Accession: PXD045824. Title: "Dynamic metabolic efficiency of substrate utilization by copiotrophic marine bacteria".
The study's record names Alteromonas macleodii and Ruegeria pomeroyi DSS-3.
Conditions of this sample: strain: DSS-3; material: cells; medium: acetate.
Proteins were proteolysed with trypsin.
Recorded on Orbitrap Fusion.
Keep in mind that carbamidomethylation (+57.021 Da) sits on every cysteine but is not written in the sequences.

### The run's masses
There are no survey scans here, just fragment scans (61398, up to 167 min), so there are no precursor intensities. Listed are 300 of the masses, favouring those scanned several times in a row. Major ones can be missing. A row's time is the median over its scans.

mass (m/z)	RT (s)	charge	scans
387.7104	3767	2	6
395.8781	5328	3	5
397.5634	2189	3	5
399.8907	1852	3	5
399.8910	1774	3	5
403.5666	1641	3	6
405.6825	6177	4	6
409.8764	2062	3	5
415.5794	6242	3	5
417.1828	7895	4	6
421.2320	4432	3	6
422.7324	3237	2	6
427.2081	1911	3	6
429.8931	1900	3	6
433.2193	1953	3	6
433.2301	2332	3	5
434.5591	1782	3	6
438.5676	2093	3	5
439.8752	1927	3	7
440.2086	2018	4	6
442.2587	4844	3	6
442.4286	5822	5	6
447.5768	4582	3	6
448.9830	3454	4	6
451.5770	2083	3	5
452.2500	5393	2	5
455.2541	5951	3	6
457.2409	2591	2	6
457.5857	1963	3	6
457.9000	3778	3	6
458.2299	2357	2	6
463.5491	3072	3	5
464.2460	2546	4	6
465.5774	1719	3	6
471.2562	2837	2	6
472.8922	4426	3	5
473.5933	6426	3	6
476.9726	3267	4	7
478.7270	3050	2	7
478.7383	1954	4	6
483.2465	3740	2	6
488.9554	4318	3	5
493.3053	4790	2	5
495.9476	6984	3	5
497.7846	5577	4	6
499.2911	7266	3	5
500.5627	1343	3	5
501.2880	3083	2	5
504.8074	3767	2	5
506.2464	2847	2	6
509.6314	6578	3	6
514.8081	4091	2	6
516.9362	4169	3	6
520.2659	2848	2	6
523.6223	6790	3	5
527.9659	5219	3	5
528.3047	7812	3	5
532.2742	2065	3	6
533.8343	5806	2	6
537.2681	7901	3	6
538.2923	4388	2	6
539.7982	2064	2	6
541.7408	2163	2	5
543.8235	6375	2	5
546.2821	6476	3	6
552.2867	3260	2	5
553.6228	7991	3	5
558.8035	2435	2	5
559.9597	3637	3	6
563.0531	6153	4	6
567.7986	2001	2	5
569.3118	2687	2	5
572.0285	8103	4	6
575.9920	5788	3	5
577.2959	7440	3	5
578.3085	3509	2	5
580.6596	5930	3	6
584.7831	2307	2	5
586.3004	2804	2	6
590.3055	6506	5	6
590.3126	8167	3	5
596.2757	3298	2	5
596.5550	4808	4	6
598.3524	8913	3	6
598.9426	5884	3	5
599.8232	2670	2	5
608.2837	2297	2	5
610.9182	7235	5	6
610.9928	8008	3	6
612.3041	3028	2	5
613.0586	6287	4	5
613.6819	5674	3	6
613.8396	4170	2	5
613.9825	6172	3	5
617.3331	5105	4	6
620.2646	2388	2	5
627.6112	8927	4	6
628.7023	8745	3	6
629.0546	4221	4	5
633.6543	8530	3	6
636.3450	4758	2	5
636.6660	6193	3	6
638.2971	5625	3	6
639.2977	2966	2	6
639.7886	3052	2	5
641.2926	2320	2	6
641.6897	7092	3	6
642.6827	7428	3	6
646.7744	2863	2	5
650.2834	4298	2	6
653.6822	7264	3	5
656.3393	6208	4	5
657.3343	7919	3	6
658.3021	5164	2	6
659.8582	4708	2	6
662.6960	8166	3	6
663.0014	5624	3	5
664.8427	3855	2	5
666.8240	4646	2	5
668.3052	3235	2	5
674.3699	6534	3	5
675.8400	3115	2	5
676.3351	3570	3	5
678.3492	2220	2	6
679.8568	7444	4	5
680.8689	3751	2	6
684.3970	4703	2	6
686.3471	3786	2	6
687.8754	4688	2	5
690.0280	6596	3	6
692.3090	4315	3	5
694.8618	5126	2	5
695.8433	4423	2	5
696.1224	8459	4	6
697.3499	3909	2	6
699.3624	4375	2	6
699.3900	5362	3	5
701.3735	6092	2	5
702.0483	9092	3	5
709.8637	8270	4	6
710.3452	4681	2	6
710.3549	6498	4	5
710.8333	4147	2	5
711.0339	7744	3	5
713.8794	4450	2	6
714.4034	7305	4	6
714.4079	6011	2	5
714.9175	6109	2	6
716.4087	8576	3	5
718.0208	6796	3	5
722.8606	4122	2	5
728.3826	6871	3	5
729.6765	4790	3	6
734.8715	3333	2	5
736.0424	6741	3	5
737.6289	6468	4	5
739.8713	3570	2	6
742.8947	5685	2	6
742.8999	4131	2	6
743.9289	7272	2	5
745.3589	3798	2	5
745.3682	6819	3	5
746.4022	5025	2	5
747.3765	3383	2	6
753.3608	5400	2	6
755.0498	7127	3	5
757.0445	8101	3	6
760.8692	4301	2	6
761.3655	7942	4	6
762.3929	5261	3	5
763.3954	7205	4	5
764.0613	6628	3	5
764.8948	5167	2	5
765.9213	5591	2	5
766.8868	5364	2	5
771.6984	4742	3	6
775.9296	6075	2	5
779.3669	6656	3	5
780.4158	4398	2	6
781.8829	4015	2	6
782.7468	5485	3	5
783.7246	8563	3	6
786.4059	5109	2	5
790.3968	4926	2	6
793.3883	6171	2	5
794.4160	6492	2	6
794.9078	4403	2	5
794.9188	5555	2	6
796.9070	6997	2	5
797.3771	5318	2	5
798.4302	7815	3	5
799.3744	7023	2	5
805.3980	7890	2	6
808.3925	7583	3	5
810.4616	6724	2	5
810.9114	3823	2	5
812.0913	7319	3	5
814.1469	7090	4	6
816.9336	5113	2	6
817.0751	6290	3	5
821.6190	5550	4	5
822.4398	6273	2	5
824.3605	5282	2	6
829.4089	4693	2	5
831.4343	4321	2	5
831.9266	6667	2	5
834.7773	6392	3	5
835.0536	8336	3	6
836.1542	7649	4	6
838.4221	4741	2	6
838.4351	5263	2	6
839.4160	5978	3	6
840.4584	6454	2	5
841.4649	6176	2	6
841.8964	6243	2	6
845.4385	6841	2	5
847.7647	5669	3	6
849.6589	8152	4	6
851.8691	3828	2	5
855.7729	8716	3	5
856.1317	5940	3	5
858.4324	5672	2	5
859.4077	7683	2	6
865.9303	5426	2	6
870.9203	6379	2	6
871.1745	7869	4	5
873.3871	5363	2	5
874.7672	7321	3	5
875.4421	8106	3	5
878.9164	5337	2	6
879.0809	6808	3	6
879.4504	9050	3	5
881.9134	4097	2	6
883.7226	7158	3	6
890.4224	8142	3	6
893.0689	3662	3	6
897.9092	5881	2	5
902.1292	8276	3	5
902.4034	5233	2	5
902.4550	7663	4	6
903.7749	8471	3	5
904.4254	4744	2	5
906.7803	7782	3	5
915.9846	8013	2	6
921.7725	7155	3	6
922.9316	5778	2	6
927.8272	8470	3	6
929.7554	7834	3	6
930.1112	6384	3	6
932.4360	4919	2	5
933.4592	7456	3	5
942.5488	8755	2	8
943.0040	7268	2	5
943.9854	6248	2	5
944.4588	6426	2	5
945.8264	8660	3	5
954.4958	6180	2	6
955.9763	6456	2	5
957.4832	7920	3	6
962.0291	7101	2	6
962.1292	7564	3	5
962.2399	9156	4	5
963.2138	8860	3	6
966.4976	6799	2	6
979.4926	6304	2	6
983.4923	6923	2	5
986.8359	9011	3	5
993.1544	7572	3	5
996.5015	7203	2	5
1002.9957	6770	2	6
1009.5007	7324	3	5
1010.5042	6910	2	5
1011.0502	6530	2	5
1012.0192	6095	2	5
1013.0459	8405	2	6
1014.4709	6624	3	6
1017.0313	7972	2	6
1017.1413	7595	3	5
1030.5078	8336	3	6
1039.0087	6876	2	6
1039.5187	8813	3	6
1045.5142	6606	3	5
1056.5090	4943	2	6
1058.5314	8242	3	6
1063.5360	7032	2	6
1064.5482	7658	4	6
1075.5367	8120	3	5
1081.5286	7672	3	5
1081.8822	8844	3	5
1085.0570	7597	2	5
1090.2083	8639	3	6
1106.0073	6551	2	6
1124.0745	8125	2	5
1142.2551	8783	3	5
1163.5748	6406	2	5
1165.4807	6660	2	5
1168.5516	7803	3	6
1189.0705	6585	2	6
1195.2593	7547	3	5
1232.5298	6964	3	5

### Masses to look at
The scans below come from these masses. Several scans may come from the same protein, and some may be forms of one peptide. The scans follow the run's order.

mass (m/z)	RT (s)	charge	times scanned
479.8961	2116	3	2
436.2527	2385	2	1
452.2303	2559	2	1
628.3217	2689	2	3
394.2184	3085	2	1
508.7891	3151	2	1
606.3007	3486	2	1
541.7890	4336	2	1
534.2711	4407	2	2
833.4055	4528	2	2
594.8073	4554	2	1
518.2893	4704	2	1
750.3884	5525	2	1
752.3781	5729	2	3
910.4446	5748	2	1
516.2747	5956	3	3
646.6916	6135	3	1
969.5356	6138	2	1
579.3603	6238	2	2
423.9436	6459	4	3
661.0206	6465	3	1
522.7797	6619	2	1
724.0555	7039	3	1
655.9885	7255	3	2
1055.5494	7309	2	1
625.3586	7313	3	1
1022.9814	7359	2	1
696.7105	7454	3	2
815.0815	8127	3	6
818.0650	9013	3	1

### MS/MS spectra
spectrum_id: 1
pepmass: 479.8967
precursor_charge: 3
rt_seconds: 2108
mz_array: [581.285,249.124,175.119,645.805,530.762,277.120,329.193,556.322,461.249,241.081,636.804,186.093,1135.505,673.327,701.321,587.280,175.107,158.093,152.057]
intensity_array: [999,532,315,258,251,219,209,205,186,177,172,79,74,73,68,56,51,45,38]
Interpretation: FETGSSRPDAQSR, 99%
Source protein: OmpA domain protein (SPO0055, Q5LWK2)
Peaks accounted for:
- 581.285: y11^2
- 249.124: a2
- 175.119: y1
- 645.805: y12^2
- 530.762: y10^2
- 277.120: b2
- 461.249: y4
- 636.804: y12-18^2
- 673.327: y6
- 158.093: y1-17

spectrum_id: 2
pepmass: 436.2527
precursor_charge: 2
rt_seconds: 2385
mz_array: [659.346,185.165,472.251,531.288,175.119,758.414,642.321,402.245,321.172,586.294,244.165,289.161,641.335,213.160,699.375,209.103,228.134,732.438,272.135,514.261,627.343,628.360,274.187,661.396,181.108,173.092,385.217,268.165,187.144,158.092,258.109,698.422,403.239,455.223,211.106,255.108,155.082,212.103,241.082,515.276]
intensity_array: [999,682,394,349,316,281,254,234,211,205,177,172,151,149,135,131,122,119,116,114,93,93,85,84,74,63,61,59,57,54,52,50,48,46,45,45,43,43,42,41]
Interpretation: IVQEINR, 99%
Source protein: Acetylglutamate kinase (argB, Q5LW17)
Peaks accounted for:
- 659.346: y5
- 185.165: a2
- 531.288: y4
- 175.119: y1
- 758.414: y6
- 642.321: y5-17
- 402.245: y3
- 321.172: y5-18^2
- 289.161: y2
- 641.335: y5-18
- 213.160: b2
- 228.134: internal VQ
- 272.135: y2-17
- 514.261: y4-17
- 385.217: y3-17
- 158.092: y1-17
- 258.109: internal QE

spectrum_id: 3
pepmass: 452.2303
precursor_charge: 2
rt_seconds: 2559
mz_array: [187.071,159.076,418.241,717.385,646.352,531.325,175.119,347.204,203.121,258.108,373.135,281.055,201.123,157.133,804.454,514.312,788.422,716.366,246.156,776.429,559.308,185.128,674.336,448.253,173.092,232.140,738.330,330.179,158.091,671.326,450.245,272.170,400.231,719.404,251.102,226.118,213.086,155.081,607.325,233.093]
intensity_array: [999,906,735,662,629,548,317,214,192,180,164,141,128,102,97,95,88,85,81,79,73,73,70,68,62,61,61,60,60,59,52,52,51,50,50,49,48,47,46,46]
Interpretation: DAADIATAR, 99%
Source protein: CAIB/BAIF family protein (SPO3647, Q5LMB6)
Peaks accounted for:
- 187.071: b2
- 159.076: a2
- 418.241: y4
- 717.385: y7
- 646.352: y6
- 531.325: y5
- 175.119: y1
- 347.204: y3
- 258.108: b3
- 373.135: b4
- 157.133: internal IA-28
- 788.422: y8
- 246.156: y2
- 185.128: internal IA
- 173.092: internal AT
- 330.179: y3-17
- 158.091: y1-17
- 400.231: y4-18
- 155.081: internal AT-18

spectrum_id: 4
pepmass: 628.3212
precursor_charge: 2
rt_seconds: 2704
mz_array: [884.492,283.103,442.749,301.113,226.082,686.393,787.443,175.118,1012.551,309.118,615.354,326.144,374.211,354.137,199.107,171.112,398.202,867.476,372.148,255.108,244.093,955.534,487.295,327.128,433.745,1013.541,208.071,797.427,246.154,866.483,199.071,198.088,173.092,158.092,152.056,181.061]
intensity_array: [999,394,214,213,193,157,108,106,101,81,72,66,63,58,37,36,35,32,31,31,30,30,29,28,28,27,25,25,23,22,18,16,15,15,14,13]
Interpretation: ENGAPTAQIQAR, 99%
Source protein: Thioesterase family protein (SPO0786, Q5LVB6)
Peaks accounted for:
- 884.492: y8
- 283.103: b3-18
- 442.749: y8^2
- 301.113: b3
- 226.082: b2-18
- 686.393: y6
- 787.443: y7
- 175.118: y1
- 1012.551: y10
- 615.354: y5
- 374.211: y3
- 354.137: b4-18
- 199.107: internal PT
- 171.112: internal PT-28
- 398.202: internal PTAQ
- 867.476: y8-17
- 372.148: b4
- 244.093: b2
- 955.534: y9
- 487.295: y4
- 433.745: y8-18^2
- 246.154: y2
- 866.483: y8-18
- 173.092: internal TA
- 158.092: y1-17

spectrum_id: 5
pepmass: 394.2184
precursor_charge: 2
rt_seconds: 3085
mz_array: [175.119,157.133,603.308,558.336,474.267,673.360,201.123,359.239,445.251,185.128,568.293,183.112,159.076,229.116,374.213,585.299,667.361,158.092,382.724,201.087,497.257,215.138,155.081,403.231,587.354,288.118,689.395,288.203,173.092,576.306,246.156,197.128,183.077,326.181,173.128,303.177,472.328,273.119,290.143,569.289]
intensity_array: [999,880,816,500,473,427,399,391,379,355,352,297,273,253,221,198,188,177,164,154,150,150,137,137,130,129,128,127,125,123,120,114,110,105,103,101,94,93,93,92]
Interpretation: ALEALDR, 45%; else AIEALDR, 45%; else ALELADR, 10%
Source protein: Transcriptional regulator, LysR family (SPO1954, Q5LS16)
Fragments explained for the first candidate:
- 175.119: y1
- 157.133: a2
- 603.308: y5
- 474.267: y4
- 201.123: internal LD-28
- 185.128: b2
- 229.116: internal LD
- 585.299: y5-18
- 158.092: y1-17
- 201.087: internal EA
- 403.231: y3
- 173.092: internal EA-28
- 183.077: internal EA-18
- 273.119: y2-17
- 290.143: y2

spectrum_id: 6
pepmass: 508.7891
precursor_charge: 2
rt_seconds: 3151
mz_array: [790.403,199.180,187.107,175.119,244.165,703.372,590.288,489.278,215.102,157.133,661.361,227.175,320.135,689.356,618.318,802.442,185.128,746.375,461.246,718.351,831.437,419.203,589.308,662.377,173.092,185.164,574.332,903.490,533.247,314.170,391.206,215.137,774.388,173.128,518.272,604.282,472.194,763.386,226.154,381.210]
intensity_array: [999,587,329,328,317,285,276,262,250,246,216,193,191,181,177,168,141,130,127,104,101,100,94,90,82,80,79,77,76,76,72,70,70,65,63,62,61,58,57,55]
Interpretation: IITAEGVGTR, 99%
Source protein: PH adaptation potassium efflux system protein PhaF (phaF, Q5LPF1)
Peaks accounted for:
- 790.403: y8
- 199.180: a2
- 175.119: y1
- 489.278: y5
- 227.175: b2
- 689.356: y7
- 618.318: y6
- 173.092: internal TA
- 903.490: y9
- 215.137: internal IT
Apparently also in the isolation window: QVHAVNNVSLSAQR (3+), giving y4 461.246, y5 574.332, y6 661.361, b7 763.386

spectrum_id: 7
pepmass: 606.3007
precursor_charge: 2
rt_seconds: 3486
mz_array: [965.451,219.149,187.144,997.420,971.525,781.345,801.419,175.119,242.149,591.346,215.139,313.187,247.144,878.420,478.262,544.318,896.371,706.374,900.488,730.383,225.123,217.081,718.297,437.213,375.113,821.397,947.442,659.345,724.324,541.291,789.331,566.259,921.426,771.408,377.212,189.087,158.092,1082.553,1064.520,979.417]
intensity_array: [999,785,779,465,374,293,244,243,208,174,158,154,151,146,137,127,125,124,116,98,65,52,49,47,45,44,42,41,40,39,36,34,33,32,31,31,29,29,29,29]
Interpretation: FVSGDDITTTR, 99%
Source protein: Membrane protein, putative (SPO0109, Q5LWQ6)
Peaks accounted for:
- 965.451: y9
- 219.149: a2
- 187.144: internal IT-28
- 175.119: y1
- 591.346: y5
- 215.139: internal IT
- 247.144: b2
- 878.420: y8
- 478.262: y4
- 706.374: y6
- 375.113: internal SGDD
- 821.397: y7
- 947.442: y9-18
- 377.212: y3
- 158.092: y1-17
- 1064.520: y10
Apparently also in the isolation window: IQAVAADQLQR (2+), giving b2 242.149, b3 313.187, y4 544.318, y5 659.345, y6 730.383, y7 801.419, y8 900.488, y9 971.525

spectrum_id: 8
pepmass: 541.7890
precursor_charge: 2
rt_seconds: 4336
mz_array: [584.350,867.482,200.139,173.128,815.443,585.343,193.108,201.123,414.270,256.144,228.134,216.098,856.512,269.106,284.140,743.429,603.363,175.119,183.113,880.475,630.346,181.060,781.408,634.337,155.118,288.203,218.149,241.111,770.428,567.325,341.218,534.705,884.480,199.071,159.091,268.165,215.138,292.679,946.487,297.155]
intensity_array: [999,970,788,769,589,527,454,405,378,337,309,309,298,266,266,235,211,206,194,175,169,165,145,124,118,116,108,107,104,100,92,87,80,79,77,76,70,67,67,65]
Interpretation: SQPWPQAIR, 99%
Source protein: Thioesterase family protein (SPO0786, Q5LVB6)
Peaks accounted for:
- 584.350: y5
- 867.482: y7
- 216.098: b2
- 175.119: y1
- 288.203: y2
- 770.428: y6
- 567.325: y5-17
- 199.071: b2-17
- 159.091: immonium W
- 292.679: y5^2
- 297.155: internal PQA
Apparently also in the isolation window: NIILSEPVAK (2+), giving y2 218.149, b2 228.134, b3 341.218, y4 414.270, y6 630.346, y7 743.429, y8 856.512

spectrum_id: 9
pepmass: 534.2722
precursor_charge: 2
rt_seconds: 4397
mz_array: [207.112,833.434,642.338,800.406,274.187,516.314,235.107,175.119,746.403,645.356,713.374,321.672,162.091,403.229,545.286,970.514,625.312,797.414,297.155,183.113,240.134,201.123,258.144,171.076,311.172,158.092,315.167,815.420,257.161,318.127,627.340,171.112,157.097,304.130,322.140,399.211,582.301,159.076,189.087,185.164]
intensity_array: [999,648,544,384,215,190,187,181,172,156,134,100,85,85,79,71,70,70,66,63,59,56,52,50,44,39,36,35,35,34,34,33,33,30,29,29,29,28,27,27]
Interpretation: SFSTEIEVR, 99%
Source protein: Thioesterase family protein (SPO0786, Q5LVB6)
Peaks accounted for:
- 207.112: a2
- 833.434: y7
- 274.187: y2
- 516.314: y4
- 235.107: b2
- 175.119: y1
- 746.403: y6
- 645.356: y5
- 403.229: y3
- 171.076: internal ST-18
- 158.092: y1-17
- 815.420: y7-18
- 257.161: y2-17
- 318.127: internal STE
- 627.340: y5-18
- 304.130: b3-18
- 322.140: b3
- 189.087: internal ST

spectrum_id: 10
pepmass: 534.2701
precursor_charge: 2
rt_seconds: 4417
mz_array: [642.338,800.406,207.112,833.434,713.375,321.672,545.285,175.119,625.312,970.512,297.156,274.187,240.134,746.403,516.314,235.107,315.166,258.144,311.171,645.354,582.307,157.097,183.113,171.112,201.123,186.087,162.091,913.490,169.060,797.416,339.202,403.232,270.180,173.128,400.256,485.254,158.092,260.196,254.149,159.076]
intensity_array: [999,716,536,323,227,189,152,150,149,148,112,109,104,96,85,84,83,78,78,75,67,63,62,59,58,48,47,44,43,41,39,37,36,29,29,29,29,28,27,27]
The same precursor as scan 9 and at about the same time. Recurring here: that scan's b2, y1, y2, y3, y4, y5, y6 and y7.
Interpretation: SFSTEIEVR, 99%
Source protein: Thioesterase family protein (SPO0786, Q5LVB6)
Peaks accounted for:
- 207.112: a2
- 833.434: y7
- 175.119: y1
- 274.187: y2
- 746.403: y6
- 516.314: y4
- 235.107: b2
- 645.354: y5
- 403.232: y3
- 158.092: y1-17

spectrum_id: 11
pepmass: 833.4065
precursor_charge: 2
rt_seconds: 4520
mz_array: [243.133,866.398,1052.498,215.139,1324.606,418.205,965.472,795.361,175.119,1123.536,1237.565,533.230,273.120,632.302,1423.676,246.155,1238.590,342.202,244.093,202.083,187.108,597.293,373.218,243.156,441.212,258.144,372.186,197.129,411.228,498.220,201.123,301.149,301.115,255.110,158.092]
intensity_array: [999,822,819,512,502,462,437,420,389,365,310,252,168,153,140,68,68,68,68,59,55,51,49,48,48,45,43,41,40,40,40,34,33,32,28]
Interpretation: LEVSNASVAYVDQDR, 99%
Source protein: Membrane protein, putative (SPO0109, Q5LWQ6)
Peaks accounted for:
- 243.133: b2
- 866.398: y7
- 1052.498: y9
- 215.139: a2
- 1324.606: y12
- 418.205: y3
- 965.472: y8
- 795.361: y6
- 175.119: y1
- 1123.536: y10
- 533.230: y4
- 273.120: y2-17
- 632.302: y5
- 1423.676: y13
- 342.202: b3
- 244.093: internal DQ
- 202.083: internal SN
- 187.108: internal VS
- 597.293: b6-17
- 258.144: internal ASV
- 372.186: internal VSNA
- 301.149: internal VSN
- 158.092: y1-17

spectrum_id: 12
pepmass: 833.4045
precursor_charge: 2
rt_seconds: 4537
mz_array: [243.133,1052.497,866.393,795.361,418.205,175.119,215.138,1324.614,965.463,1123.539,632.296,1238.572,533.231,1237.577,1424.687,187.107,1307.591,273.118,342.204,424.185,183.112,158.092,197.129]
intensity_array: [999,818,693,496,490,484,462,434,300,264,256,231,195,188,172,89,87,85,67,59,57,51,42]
The same precursor as scan 11 and at about the same time. Shared peaks include that scan's y4, y5, y6, y7, y8, y9, y10 and y12.
Interpretation: LEVSNASVAYVDQDR, 99%
Source protein: Membrane protein, putative (SPO0109, Q5LWQ6)
Peaks accounted for:
- 243.133: b2
- 1052.497: y9
- 866.393: y7
- 795.361: y6
- 418.205: y3
- 175.119: y1
- 215.138: a2
- 1324.614: y12
- 965.463: y8
- 1123.539: y10
- 632.296: y5
- 1238.572: y11 13C
- 533.231: y4
- 1237.577: y11
- 187.107: internal VS
- 1307.591: y12-17
- 273.118: y2-17
- 342.204: b3
- 158.092: y1-17

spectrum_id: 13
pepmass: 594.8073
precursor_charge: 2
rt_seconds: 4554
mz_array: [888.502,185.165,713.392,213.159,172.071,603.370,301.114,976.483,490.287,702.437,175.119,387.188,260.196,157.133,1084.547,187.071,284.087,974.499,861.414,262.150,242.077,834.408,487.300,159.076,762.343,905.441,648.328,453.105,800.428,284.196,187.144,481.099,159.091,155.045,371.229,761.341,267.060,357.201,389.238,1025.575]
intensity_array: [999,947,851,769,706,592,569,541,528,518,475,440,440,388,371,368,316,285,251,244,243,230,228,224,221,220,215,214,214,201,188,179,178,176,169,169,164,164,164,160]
Interpretation: NGEGEVLTELK, 99%
Source protein: Acetylglutamate kinase (argB, Q5LW17)
Peaks accounted for:
- 888.502: y8
- 172.071: b2
- 603.370: y5
- 301.114: b3
- 490.287: y4
- 702.437: y6
- 260.196: y2
- 284.087: b3-17
- 155.045: b2-17
- 371.229: y3-18
- 389.238: y3
Apparently also in the isolation window: VIAAWTAAETR (2+), giving y1 175.119, b2 213.159, b3 284.196, y6 648.328, b7 713.392, y7 834.408, y8 905.441, y9 976.483

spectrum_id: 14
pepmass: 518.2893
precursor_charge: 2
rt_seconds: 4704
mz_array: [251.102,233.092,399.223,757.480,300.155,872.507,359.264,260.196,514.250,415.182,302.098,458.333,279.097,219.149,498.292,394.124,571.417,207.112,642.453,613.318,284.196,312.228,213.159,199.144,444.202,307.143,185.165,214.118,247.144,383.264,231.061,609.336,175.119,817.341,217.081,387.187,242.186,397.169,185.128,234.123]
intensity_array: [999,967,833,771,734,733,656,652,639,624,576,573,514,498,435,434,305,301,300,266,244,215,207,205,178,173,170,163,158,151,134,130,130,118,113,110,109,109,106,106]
Interpretation: YDDAIVVIK, 99%
Source protein: Acetylglutamate kinase (argB, Q5LW17)
Peaks accounted for:
- 251.102: a2
- 399.223: internal DAIV
- 757.480: y7
- 300.155: internal DAI
- 872.507: y8
- 359.264: y3
- 260.196: y2
- 415.182: internal DDAI
- 302.098: internal DDA
- 458.333: y4
- 279.097: b2
- 394.124: b3
- 571.417: y5
- 642.453: y6
- 284.196: internal AIV
- 312.228: internal IVV
- 213.159: internal IV
- 199.144: internal VV
- 185.165: internal IV-28
- 383.264: internal AIVV
- 231.061: internal DD
- 242.186: y2-18
- 185.128: internal AI

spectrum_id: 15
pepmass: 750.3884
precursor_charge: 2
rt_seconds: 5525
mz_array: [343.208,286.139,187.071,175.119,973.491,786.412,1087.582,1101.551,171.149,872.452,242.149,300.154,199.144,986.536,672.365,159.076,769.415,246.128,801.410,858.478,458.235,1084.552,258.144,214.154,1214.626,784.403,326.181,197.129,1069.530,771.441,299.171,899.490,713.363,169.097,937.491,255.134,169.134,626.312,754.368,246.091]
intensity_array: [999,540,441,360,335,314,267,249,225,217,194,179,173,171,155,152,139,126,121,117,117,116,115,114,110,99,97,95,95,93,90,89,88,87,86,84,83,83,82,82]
Interpretation: DAVLQTAETLDPAR, 99%
Source protein: OmpA domain protein (SPO0055, Q5LWK2)
Peaks accounted for:
- 343.208: y3
- 286.139: b3
- 187.071: b2
- 175.119: y1
- 973.491: y9
- 1101.551: y10
- 872.452: y8
- 242.149: internal LQ
- 672.365: y6
- 159.076: a2
- 801.410: y7
- 458.235: y4
- 258.144: a3
- 214.154: internal LQ-28
- 1214.626: y11
- 326.181: y3-17
- 169.097: internal PA

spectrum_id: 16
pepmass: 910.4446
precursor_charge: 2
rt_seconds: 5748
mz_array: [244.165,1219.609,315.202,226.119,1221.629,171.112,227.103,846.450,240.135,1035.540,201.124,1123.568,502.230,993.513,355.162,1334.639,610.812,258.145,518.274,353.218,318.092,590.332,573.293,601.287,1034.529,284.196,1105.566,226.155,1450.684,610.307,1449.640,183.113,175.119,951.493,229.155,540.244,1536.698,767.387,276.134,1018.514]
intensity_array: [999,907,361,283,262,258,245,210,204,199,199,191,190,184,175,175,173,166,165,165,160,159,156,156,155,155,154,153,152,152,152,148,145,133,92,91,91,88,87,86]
Interpretation: LGLSDDPEFQQQFAPK, 99%
Source protein: CAIB/BAIF family protein (SPO3647, Q5LMB6)
Peaks accounted for:
- 244.165: y2
- 1219.609: y10
- 315.202: y3
- 171.112: b2
- 227.103: internal PE
- 846.450: y7
- 240.135: internal GLS-18
- 201.124: internal LS
- 502.230: internal PEFQ
- 993.513: y8
- 1334.639: y11
- 610.812: y10^2 13C
- 258.145: internal GLS
- 353.218: b4-18
- 318.092: internal SDD
- 590.332: y5
- 601.287: b6
- 284.196: b3
- 226.155: y2-18
- 610.307: y10^2
- 183.113: internal LS-18
- 1536.698: y13
- 276.134: internal FQ

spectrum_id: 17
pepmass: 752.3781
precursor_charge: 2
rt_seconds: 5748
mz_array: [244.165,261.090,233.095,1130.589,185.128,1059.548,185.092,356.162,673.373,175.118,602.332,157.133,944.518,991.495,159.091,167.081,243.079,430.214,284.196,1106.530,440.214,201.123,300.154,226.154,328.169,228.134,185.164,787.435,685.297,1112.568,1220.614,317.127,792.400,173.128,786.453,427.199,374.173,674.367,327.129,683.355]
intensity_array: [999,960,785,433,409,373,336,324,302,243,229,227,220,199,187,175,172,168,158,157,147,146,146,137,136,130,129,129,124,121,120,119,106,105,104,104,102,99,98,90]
Interpretation: EMIADGTIAGGMIPK, 99%
Source protein: Acetylglutamate kinase (argB, Q5LW17)
Peaks accounted for:
- 244.165: y2
- 261.090: b2
- 233.095: a2
- 1130.589: y12
- 185.128: internal IA
- 1059.548: y11
- 356.162: b3-18
- 673.373: y7
- 602.332: y6
- 157.133: internal IA-28
- 944.518: y10
- 243.079: b2-18
- 300.154: internal IAD
- 226.154: y2-18
- 1112.568: y12-18
- 317.127: internal AGGM
- 786.453: y8
- 427.199: b4-18
- 374.173: b3

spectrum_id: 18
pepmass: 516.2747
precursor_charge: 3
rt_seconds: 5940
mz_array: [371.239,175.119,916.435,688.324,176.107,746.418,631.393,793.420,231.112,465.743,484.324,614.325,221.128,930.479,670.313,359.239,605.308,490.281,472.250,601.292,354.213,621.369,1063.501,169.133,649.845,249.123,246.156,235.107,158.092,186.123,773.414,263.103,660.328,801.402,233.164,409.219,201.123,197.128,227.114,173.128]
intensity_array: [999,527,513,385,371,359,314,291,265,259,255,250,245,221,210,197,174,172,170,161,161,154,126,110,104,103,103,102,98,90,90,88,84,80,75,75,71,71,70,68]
Interpretation: FTAPSLHGDVLSFR, 90%
Source protein: Thioesterase family protein (SPO0786, Q5LVB6)
Peaks accounted for:
- 175.119: y1
- 793.420: y7
- 231.112: b2-18
- 465.743: y8^2
- 614.325: y11^2
- 221.128: a2
- 930.479: y8
- 621.369: y5
- 649.845: y12^2
- 249.123: b2
- 158.092: y1-17
- 409.219: y3
Apparently also in the isolation window: SRIDESLDFIPVR (3+), giving y3 371.239, b4 472.250, y4 484.324, b5 601.292, y5 631.393, b6 688.324, y6 746.418, b8 916.435, b9 1063.501

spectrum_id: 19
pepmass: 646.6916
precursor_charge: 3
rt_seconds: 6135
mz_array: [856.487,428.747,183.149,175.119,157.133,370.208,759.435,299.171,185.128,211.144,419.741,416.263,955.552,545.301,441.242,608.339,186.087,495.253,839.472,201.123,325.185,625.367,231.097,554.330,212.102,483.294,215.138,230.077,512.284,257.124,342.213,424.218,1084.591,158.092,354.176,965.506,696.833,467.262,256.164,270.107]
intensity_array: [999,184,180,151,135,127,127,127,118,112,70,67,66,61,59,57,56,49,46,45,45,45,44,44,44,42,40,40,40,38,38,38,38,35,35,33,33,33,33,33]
Interpretation: LANAIAAAGTEVPLTELQR, 99%
Source protein: OmpA domain protein (SPO0055, Q5LWK2)
Peaks accounted for:
- 856.487: y7
- 428.747: y7^2
- 183.149: internal PL-28
- 175.119: y1
- 157.133: a2
- 370.208: b4
- 759.435: y6
- 299.171: b3
- 185.128: b2
- 211.144: internal PL
- 419.741: y7-18^2
- 416.263: y3
- 955.552: y8
- 545.301: y4
- 608.339: b7-17
- 186.087: internal AN
- 625.367: b7
- 231.097: internal TE
- 554.330: b6
- 483.294: b5
- 215.138: internal LT
- 257.124: internal ANA
- 342.213: a4
- 1084.591: y9
- 158.092: y1-17
- 965.506: b11-18
- 256.164: internal AIA

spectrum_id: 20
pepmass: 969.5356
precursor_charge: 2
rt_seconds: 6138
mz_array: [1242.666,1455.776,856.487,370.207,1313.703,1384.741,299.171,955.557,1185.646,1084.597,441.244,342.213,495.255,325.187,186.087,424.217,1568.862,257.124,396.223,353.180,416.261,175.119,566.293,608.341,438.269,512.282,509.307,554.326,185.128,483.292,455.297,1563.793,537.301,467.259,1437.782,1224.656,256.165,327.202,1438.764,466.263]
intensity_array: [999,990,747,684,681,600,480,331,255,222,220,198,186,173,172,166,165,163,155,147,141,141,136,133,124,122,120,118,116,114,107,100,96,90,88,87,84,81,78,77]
The same neutral mass as scan 19, in a different charge state and at about the same time. The peaks in common include that scan's b4, b5, b6, y1, y3, y7, y8 and y9.
Interpretation: LANAIAAAGTEVPLTELQR, 99%
Source protein: OmpA domain protein (SPO0055, Q5LWK2)
Peaks accounted for:
- 1242.666: y11
- 1455.776: y14
- 856.487: y7
- 370.207: b4
- 1313.703: y12
- 1384.741: y13
- 299.171: b3
- 955.557: y8
- 1185.646: y10
- 1084.597: y9
- 342.213: a4
- 186.087: internal AN
- 1568.862: y15
- 257.124: internal ANA
- 353.180: b4-17
- 416.261: y3
- 175.119: y1
- 608.341: b7-17
- 554.326: b6
- 185.128: b2
- 483.292: b5
- 455.297: a5
- 537.301: b6-17
- 1224.656: y11-18
- 256.165: internal AIA
- 327.202: internal AIAA
- 466.263: b5-17

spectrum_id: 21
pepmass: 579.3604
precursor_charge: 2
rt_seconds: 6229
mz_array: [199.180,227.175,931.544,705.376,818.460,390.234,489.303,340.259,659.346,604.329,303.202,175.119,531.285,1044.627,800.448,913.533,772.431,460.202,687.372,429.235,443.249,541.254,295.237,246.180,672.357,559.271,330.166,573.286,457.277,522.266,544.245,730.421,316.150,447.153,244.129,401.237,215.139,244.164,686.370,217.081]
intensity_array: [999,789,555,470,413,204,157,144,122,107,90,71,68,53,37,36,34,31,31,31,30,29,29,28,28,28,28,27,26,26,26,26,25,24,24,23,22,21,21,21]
Interpretation: LLLLTDVSGVK, 99%
Source protein: Acetylglutamate kinase (argB, Q5LW17)
Peaks accounted for:
- 199.180: a2
- 227.175: b2
- 931.544: y9
- 705.376: y7
- 818.460: y8
- 390.234: y4
- 489.303: y5
- 340.259: b3
- 604.329: y6
- 303.202: y3
- 1044.627: y10
- 800.448: y8-18
- 913.533: y9-18
- 687.372: y7-18
- 429.235: internal LTDV
- 443.249: internal LLTD
- 246.180: y2
- 330.166: internal LTD
- 316.150: internal TDV
- 244.129: internal VSG
- 215.139: internal LT
- 217.081: internal TD

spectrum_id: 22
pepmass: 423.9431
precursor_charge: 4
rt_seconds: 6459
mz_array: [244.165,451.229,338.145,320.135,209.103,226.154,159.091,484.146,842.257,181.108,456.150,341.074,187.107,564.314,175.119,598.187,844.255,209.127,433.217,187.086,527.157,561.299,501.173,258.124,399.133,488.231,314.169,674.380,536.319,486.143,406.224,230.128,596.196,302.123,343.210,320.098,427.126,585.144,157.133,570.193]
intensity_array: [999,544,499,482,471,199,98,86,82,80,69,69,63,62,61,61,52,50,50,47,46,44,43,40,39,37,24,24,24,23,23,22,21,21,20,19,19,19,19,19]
Interpretation: unknown

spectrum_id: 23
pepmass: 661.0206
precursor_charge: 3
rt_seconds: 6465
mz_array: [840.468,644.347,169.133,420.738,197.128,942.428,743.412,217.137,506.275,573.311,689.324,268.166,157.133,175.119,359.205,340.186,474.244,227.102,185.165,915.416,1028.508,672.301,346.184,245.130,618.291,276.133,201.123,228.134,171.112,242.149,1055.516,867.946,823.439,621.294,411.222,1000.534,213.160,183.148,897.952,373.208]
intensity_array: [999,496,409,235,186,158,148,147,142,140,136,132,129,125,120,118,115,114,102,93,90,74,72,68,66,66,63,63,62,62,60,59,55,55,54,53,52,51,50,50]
Interpretation: AGFVDQAPELIPVAVQGNR, 99%
Source protein: OmpA domain protein (SPO0055, Q5LWK2)
Peaks accounted for:
- 840.468: y8
- 644.347: y6
- 169.133: internal PV-28
- 420.738: y8^2
- 197.128: internal PV
- 743.412: y7
- 573.311: y5
- 689.324: b7
- 268.166: internal PVA
- 175.119: y1
- 340.186: internal PEL
- 474.244: y4
- 227.102: internal PE
- 915.416: b9
- 1028.508: b10
- 672.301: b7-17
- 346.184: y3
- 618.291: b6
- 276.133: b3
- 228.134: internal VQ
- 171.112: internal VA
- 823.439: y8-17
- 411.222: internal APEL

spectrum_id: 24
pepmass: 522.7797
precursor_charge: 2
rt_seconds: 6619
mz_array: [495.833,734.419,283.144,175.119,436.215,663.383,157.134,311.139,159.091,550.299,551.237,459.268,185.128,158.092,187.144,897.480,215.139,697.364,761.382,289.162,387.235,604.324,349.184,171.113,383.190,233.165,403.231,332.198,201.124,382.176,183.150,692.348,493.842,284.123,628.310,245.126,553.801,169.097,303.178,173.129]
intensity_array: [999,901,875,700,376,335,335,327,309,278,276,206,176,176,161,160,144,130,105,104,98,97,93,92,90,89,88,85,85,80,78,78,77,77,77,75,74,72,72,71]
Interpretation: FYALFLDR, 99%
Source protein: CAIB/BAIF family protein (SPO3647, Q5LMB6)
Peaks accounted for:
- 734.419: y6
- 283.144: a2
- 175.119: y1
- 663.383: y5
- 157.134: internal AL-28
- 311.139: b2
- 550.299: y4
- 185.128: internal AL
- 158.092: y1-17
- 897.480: y7
- 403.231: y3
- 332.198: y5^2
- 382.176: b3

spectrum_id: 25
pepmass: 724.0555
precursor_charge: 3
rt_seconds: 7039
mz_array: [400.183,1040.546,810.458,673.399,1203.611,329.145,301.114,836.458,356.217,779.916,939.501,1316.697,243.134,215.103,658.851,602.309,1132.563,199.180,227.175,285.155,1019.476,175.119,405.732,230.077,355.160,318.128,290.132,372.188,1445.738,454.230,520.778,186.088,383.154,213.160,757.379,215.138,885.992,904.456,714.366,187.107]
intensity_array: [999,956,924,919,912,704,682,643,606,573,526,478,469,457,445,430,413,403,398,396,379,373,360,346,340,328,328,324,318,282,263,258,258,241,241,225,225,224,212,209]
Interpretation: VDNAVLLELYTEHGAGSLIR, 99%
Source protein: Acetylglutamate kinase (argB, Q5LW17)
Peaks accounted for:
- 400.183: b4
- 1040.546: y10
- 810.458: y8
- 673.399: y7
- 1203.611: y11
- 329.145: b3
- 301.114: internal DNA
- 836.458: y15^2
- 356.217: internal LLE
- 779.916: y14^2
- 939.501: y9
- 1316.697: y12
- 243.134: internal LE
- 215.103: b2
- 658.851: y12^2
- 602.309: y11^2
- 199.180: internal LL-28
- 227.175: internal LL
- 285.155: internal NAV
- 175.119: y1
- 405.732: y8^2
- 230.077: internal DN
- 372.188: a4
- 1445.738: y13
- 520.778: y10^2
- 186.088: internal NA
- 383.154: b4-17
- 213.160: internal VL
- 215.138: internal LE-28
- 885.992: y16^2
- 714.366: y13-18^2
- 187.107: a2

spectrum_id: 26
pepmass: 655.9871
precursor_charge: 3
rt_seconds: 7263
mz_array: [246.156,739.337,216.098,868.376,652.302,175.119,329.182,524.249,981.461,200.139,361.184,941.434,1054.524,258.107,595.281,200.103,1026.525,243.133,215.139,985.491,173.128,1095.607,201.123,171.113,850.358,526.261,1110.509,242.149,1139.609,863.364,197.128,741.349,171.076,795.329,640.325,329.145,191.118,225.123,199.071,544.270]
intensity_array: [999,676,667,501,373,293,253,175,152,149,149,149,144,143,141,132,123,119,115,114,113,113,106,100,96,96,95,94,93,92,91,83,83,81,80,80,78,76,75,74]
Interpretation: TNISQLAQELESGAYDAR, 99%
Source protein: OmpA domain protein (SPO0055, Q5LWK2)
Peaks accounted for:
- 246.156: y2
- 739.337: y7
- 216.098: b2
- 868.376: y8
- 652.302: y6
- 175.119: y1
- 329.182: b3
- 524.249: y4
- 981.461: y9
- 361.184: y3
- 258.107: internal QE
- 595.281: y5
- 200.103: internal AQ
- 243.133: internal EL
- 215.139: internal EL-28
- 985.491: b9
- 173.128: internal IS-28
- 201.123: internal IS
- 850.358: y8-18
- 526.261: b5-18
- 1110.509: y10
- 242.149: internal QL
- 640.325: b6-17
- 329.145: internal AQE
- 225.123: internal EL-18
- 199.071: b2-17
- 544.270: b5

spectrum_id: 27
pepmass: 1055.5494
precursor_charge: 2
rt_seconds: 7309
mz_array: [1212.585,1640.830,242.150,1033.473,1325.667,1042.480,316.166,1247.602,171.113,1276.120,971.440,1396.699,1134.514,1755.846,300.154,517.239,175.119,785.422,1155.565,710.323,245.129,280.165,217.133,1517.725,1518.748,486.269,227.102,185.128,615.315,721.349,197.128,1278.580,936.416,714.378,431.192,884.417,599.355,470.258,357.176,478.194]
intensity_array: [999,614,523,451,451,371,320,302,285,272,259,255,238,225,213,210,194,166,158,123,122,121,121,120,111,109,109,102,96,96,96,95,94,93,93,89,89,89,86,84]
Interpretation: AVAIDPFAIGIASYSETGTAR, 90%
Source protein: OmpA domain protein (SPO0055, Q5LWK2)
Peaks accounted for:
- 1212.585: y12
- 1640.830: y16
- 242.150: b3
- 1325.667: y13
- 1042.480: y10
- 316.166: internal PFA
- 171.113: b2
- 971.440: y9
- 1396.699: y14
- 1755.846: y17
- 300.154: internal AID
- 175.119: y1
- 785.422: b8
- 1155.565: y11
- 245.129: internal PF
- 217.133: internal PF-28
- 486.269: internal PFAIG
- 185.128: internal AI
- 721.349: y7
- 714.378: b7
- 431.192: internal DPFA
- 884.417: y8
- 599.355: internal PFAIGI
- 470.258: b5

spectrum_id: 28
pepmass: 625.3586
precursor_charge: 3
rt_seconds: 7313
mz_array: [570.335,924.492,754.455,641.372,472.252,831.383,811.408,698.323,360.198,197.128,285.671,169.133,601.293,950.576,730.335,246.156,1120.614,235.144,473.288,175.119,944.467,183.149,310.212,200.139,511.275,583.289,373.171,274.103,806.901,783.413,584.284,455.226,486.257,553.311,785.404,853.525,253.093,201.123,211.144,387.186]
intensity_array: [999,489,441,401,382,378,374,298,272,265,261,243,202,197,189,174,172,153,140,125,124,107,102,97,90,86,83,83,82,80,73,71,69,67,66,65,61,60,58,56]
Interpretation: NLFAHDIIPVIAPLGAGR, 99%
Source protein: Acetylglutamate kinase (argB, Q5LW17)
Peaks accounted for:
- 570.335: y6
- 924.492: b8
- 754.455: y8
- 641.372: y7
- 811.408: b7
- 698.323: b6
- 360.198: y4
- 197.128: internal PV
- 285.671: y6^2
- 169.133: internal PV-28
- 950.576: y10
- 1120.614: b10
- 175.119: y1
- 183.149: internal IP-28
- 310.212: internal IPV
- 200.139: a2
- 511.275: b9^2
- 783.413: a7
- 553.311: y6-17
- 853.525: y9
- 253.093: internal HD
- 211.144: internal IP
Apparently also in the isolation window: ISDAVLDAFLTEEPEAR (3+), giving b2 201.123, y2 246.156, b4 387.186, y4 472.252, b5 486.257, y5 601.293, y6 730.335, b8 785.404, y7 831.383, y8 944.467

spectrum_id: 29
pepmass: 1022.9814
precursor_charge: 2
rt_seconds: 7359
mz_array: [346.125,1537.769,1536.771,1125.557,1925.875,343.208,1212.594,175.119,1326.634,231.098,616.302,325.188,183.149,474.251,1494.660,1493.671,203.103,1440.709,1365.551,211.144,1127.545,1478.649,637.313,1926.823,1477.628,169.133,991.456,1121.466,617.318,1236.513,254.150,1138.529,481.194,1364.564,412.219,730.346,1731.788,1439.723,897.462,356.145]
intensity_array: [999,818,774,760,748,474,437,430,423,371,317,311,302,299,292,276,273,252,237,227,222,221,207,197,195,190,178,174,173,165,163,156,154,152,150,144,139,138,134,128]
Interpretation: TEDYPLNSPMFLYMPAR, 99%
Source protein: OmpA domain protein (SPO0055, Q5LWK2)
Peaks accounted for:
- 346.125: b3
- 1537.769: y13 13C
- 1536.771: y13
- 1125.557: y9
- 343.208: y3
- 1212.594: y10
- 175.119: y1
- 1326.634: y11
- 231.098: b2
- 325.188: internal PLN
- 183.149: internal PL-28
- 474.251: y4
- 203.103: a2
- 211.144: internal PL
- 637.313: y5
- 412.219: internal PLNS
- 1439.723: y12
- 897.462: y7
Apparently also in the isolation window: VIFMDAGQIVEQNEPEEFFNNPQSER (3+), giving y5 616.302, y6 730.346, y8 991.456, y9 1138.529, y12 1493.671

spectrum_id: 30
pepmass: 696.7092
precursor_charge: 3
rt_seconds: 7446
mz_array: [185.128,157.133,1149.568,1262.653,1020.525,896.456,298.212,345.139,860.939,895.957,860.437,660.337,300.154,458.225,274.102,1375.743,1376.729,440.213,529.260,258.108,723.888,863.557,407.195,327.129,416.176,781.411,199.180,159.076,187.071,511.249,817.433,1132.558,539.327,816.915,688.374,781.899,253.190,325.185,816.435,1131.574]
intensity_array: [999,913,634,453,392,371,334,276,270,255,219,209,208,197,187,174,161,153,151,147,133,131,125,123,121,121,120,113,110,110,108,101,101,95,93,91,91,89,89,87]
Interpretation: ALIASADALIEGFRPGVMEK, 99%
Source protein: CAIB/BAIF family protein (SPO3647, Q5LMB6)
Peaks accounted for:
- 185.128: b2
- 157.133: a2
- 1149.568: y10
- 1262.653: y11
- 1020.525: y9
- 896.456: y17^2 13C
- 298.212: b3
- 345.139: internal ASAD
- 860.939: y16^2 13C
- 895.957: y17^2
- 860.437: y16^2
- 660.337: y6
- 300.154: internal DAL
- 274.102: internal SAD
- 1375.743: y12
- 258.108: internal ADA
- 723.888: y13^2
- 407.195: y3
- 781.411: y14^2
- 159.076: internal AS
- 187.071: internal AD
- 816.915: y15^2
- 688.374: y12^2
- 816.435: y7

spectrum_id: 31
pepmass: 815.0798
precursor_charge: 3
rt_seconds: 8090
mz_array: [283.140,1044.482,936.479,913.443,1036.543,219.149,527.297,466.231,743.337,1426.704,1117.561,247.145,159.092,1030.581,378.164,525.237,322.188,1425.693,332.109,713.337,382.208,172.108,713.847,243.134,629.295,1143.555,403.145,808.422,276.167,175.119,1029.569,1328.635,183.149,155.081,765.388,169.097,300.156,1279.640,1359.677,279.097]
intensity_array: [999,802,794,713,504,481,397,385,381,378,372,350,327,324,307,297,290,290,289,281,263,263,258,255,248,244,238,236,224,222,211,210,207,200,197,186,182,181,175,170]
Interpretation: FVYDVLAPLPGQVMGINYGFDK, 99%
Source protein: Nodulation protein N (SPO1972, Q5LRZ8)
Peaks accounted for:
- 283.140: internal PGQ
- 1044.482: y9
- 913.443: y8
- 219.149: a2
- 466.231: y4
- 743.337: y6
- 1426.704: y13 13C
- 247.145: b2
- 378.164: internal VYD
- 525.237: b4
- 1425.693: y13
- 382.208: internal PGQV
- 629.295: y5
- 1143.555: y10
- 808.422: b7
- 1328.635: y12

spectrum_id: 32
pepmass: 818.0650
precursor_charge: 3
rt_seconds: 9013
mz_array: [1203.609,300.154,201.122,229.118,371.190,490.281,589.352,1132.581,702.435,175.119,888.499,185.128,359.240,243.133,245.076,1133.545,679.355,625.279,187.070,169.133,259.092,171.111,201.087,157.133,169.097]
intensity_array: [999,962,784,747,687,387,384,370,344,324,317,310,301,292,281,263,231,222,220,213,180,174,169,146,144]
Interpretation: VSTTDEGFADLLADEADLVMALR, 90%
Source protein: OmpA domain protein (SPO0055, Q5LWK2)
Peaks accounted for:
- 1203.609: y11
- 300.154: internal ADL
- 201.122: internal DL-28
- 229.118: internal DL
- 371.190: b4-18
- 490.281: y4
- 589.352: y5
- 1132.581: y10
- 702.435: y6
- 175.119: y1
- 888.499: y8
- 185.128: internal LA
- 359.240: y3
- 245.076: internal DE
- 1133.545: y21^2
- 187.070: internal EG
- 201.087: internal EA
- 157.133: internal LA-28
- 169.097: b2-18

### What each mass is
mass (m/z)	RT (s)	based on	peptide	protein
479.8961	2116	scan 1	FETGSSRPDAQSR	OmpA domain protein (Q5LWK2)
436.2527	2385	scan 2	IVQEINR	argB
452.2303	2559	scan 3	DAADIATAR	CAIB/BAIF family protein (Q5LMB6)
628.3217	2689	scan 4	ENGAPTAQIQAR	Thioesterase family protein (Q5LVB6)
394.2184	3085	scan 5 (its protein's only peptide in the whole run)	ALEALDR (I or L uncertain)	Transcriptional regulator, LysR family (Q5LS16) (rests on one peptide)
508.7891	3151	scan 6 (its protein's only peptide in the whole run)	IITAEGVGTR	phaF (rests on one peptide)
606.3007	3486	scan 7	FVSGDDITTTR	Membrane protein, putative (Q5LWQ6)
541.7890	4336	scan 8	SQPWPQAIR	Thioesterase family protein (Q5LVB6)
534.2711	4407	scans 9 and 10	SFSTEIEVR	Thioesterase family protein (Q5LVB6)
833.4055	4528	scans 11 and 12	LEVSNASVAYVDQDR	Membrane protein, putative (Q5LWQ6)
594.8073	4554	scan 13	NGEGEVLTELK	argB
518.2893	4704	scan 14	YDDAIVVIK	argB
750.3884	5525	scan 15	DAVLQTAETLDPAR	OmpA domain protein (Q5LWK2)
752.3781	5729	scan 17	EMIADGTIAGGMIPK	argB
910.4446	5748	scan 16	LGLSDDPEFQQQFAPK	CAIB/BAIF family protein (Q5LMB6)
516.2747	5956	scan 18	FTAPSLHGDVLSFR	Thioesterase family protein (Q5LVB6)
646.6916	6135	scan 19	LANAIAAAGTEVPLTELQR	OmpA domain protein (Q5LWK2)
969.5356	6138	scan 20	LANAIAAAGTEVPLTELQR	OmpA domain protein (Q5LWK2)
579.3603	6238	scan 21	LLLLTDVSGVK	argB
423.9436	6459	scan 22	unknown	-
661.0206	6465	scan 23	AGFVDQAPELIPVAVQGNR	OmpA domain protein (Q5LWK2)
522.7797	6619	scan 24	FYALFLDR	CAIB/BAIF family protein (Q5LMB6)
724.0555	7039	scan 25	VDNAVLLELYTEHGAGSLIR	argB
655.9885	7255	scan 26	TNISQLAQELESGAYDAR	OmpA domain protein (Q5LWK2)
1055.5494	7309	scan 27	AVAIDPFAIGIASYSETGTAR	OmpA domain protein (Q5LWK2)
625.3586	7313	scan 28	NLFAHDIIPVIAPLGAGR	argB
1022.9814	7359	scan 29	TEDYPLNSPMFLYMPAR	OmpA domain protein (Q5LWK2)
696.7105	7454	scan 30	ALIASADALIEGFRPGVMEK	CAIB/BAIF family protein (Q5LMB6)
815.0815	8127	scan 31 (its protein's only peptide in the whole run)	FVYDVLAPLPGQVMGINYGFDK	Nodulation protein N (Q5LRZ8) (rests on one peptide)
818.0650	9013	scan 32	VSTTDEGFADLLADEADLVMALR	OmpA domain protein (Q5LWK2)

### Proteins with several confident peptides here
- Scans 1, 15, 19, 20, 23, 26, 27, 29 and 32: 8 peptides of OmpA domain protein (SPO0055, Q5LWK2). These scans cover residues 139-161, 275-295, 316-332, 357-394, 411-441 and 471-484 of its 518 residues.
- Scans 2, 13, 14, 17, 21, 25 and 28: 7 peptides of Acetylglutamate kinase (argB, Q5LW17). These scans cover residues 27-35, 114-120, 161-178, 203-224, 230-244 and 266-285 of its 287 residues.
- Scans 3, 16, 24 and 30: 4 peptides of CAIB/BAIF family protein (SPO3647, Q5LMB6). These scans cover residues 63-91 and 243-266 of its 364 residues.
- Scans 4, 8, 9, 10 and 18: 4 peptides of Thioesterase family protein (SPO0786, Q5LVB6). These scans cover residues 2-10, 51-76 and 116-124 of its 134 residues.
- Scans 7, 11 and 12: 2 peptides of Membrane protein, putative (SPO0109, Q5LWQ6). These scans cover residues 46-60 and 148-158 of its 375 residues.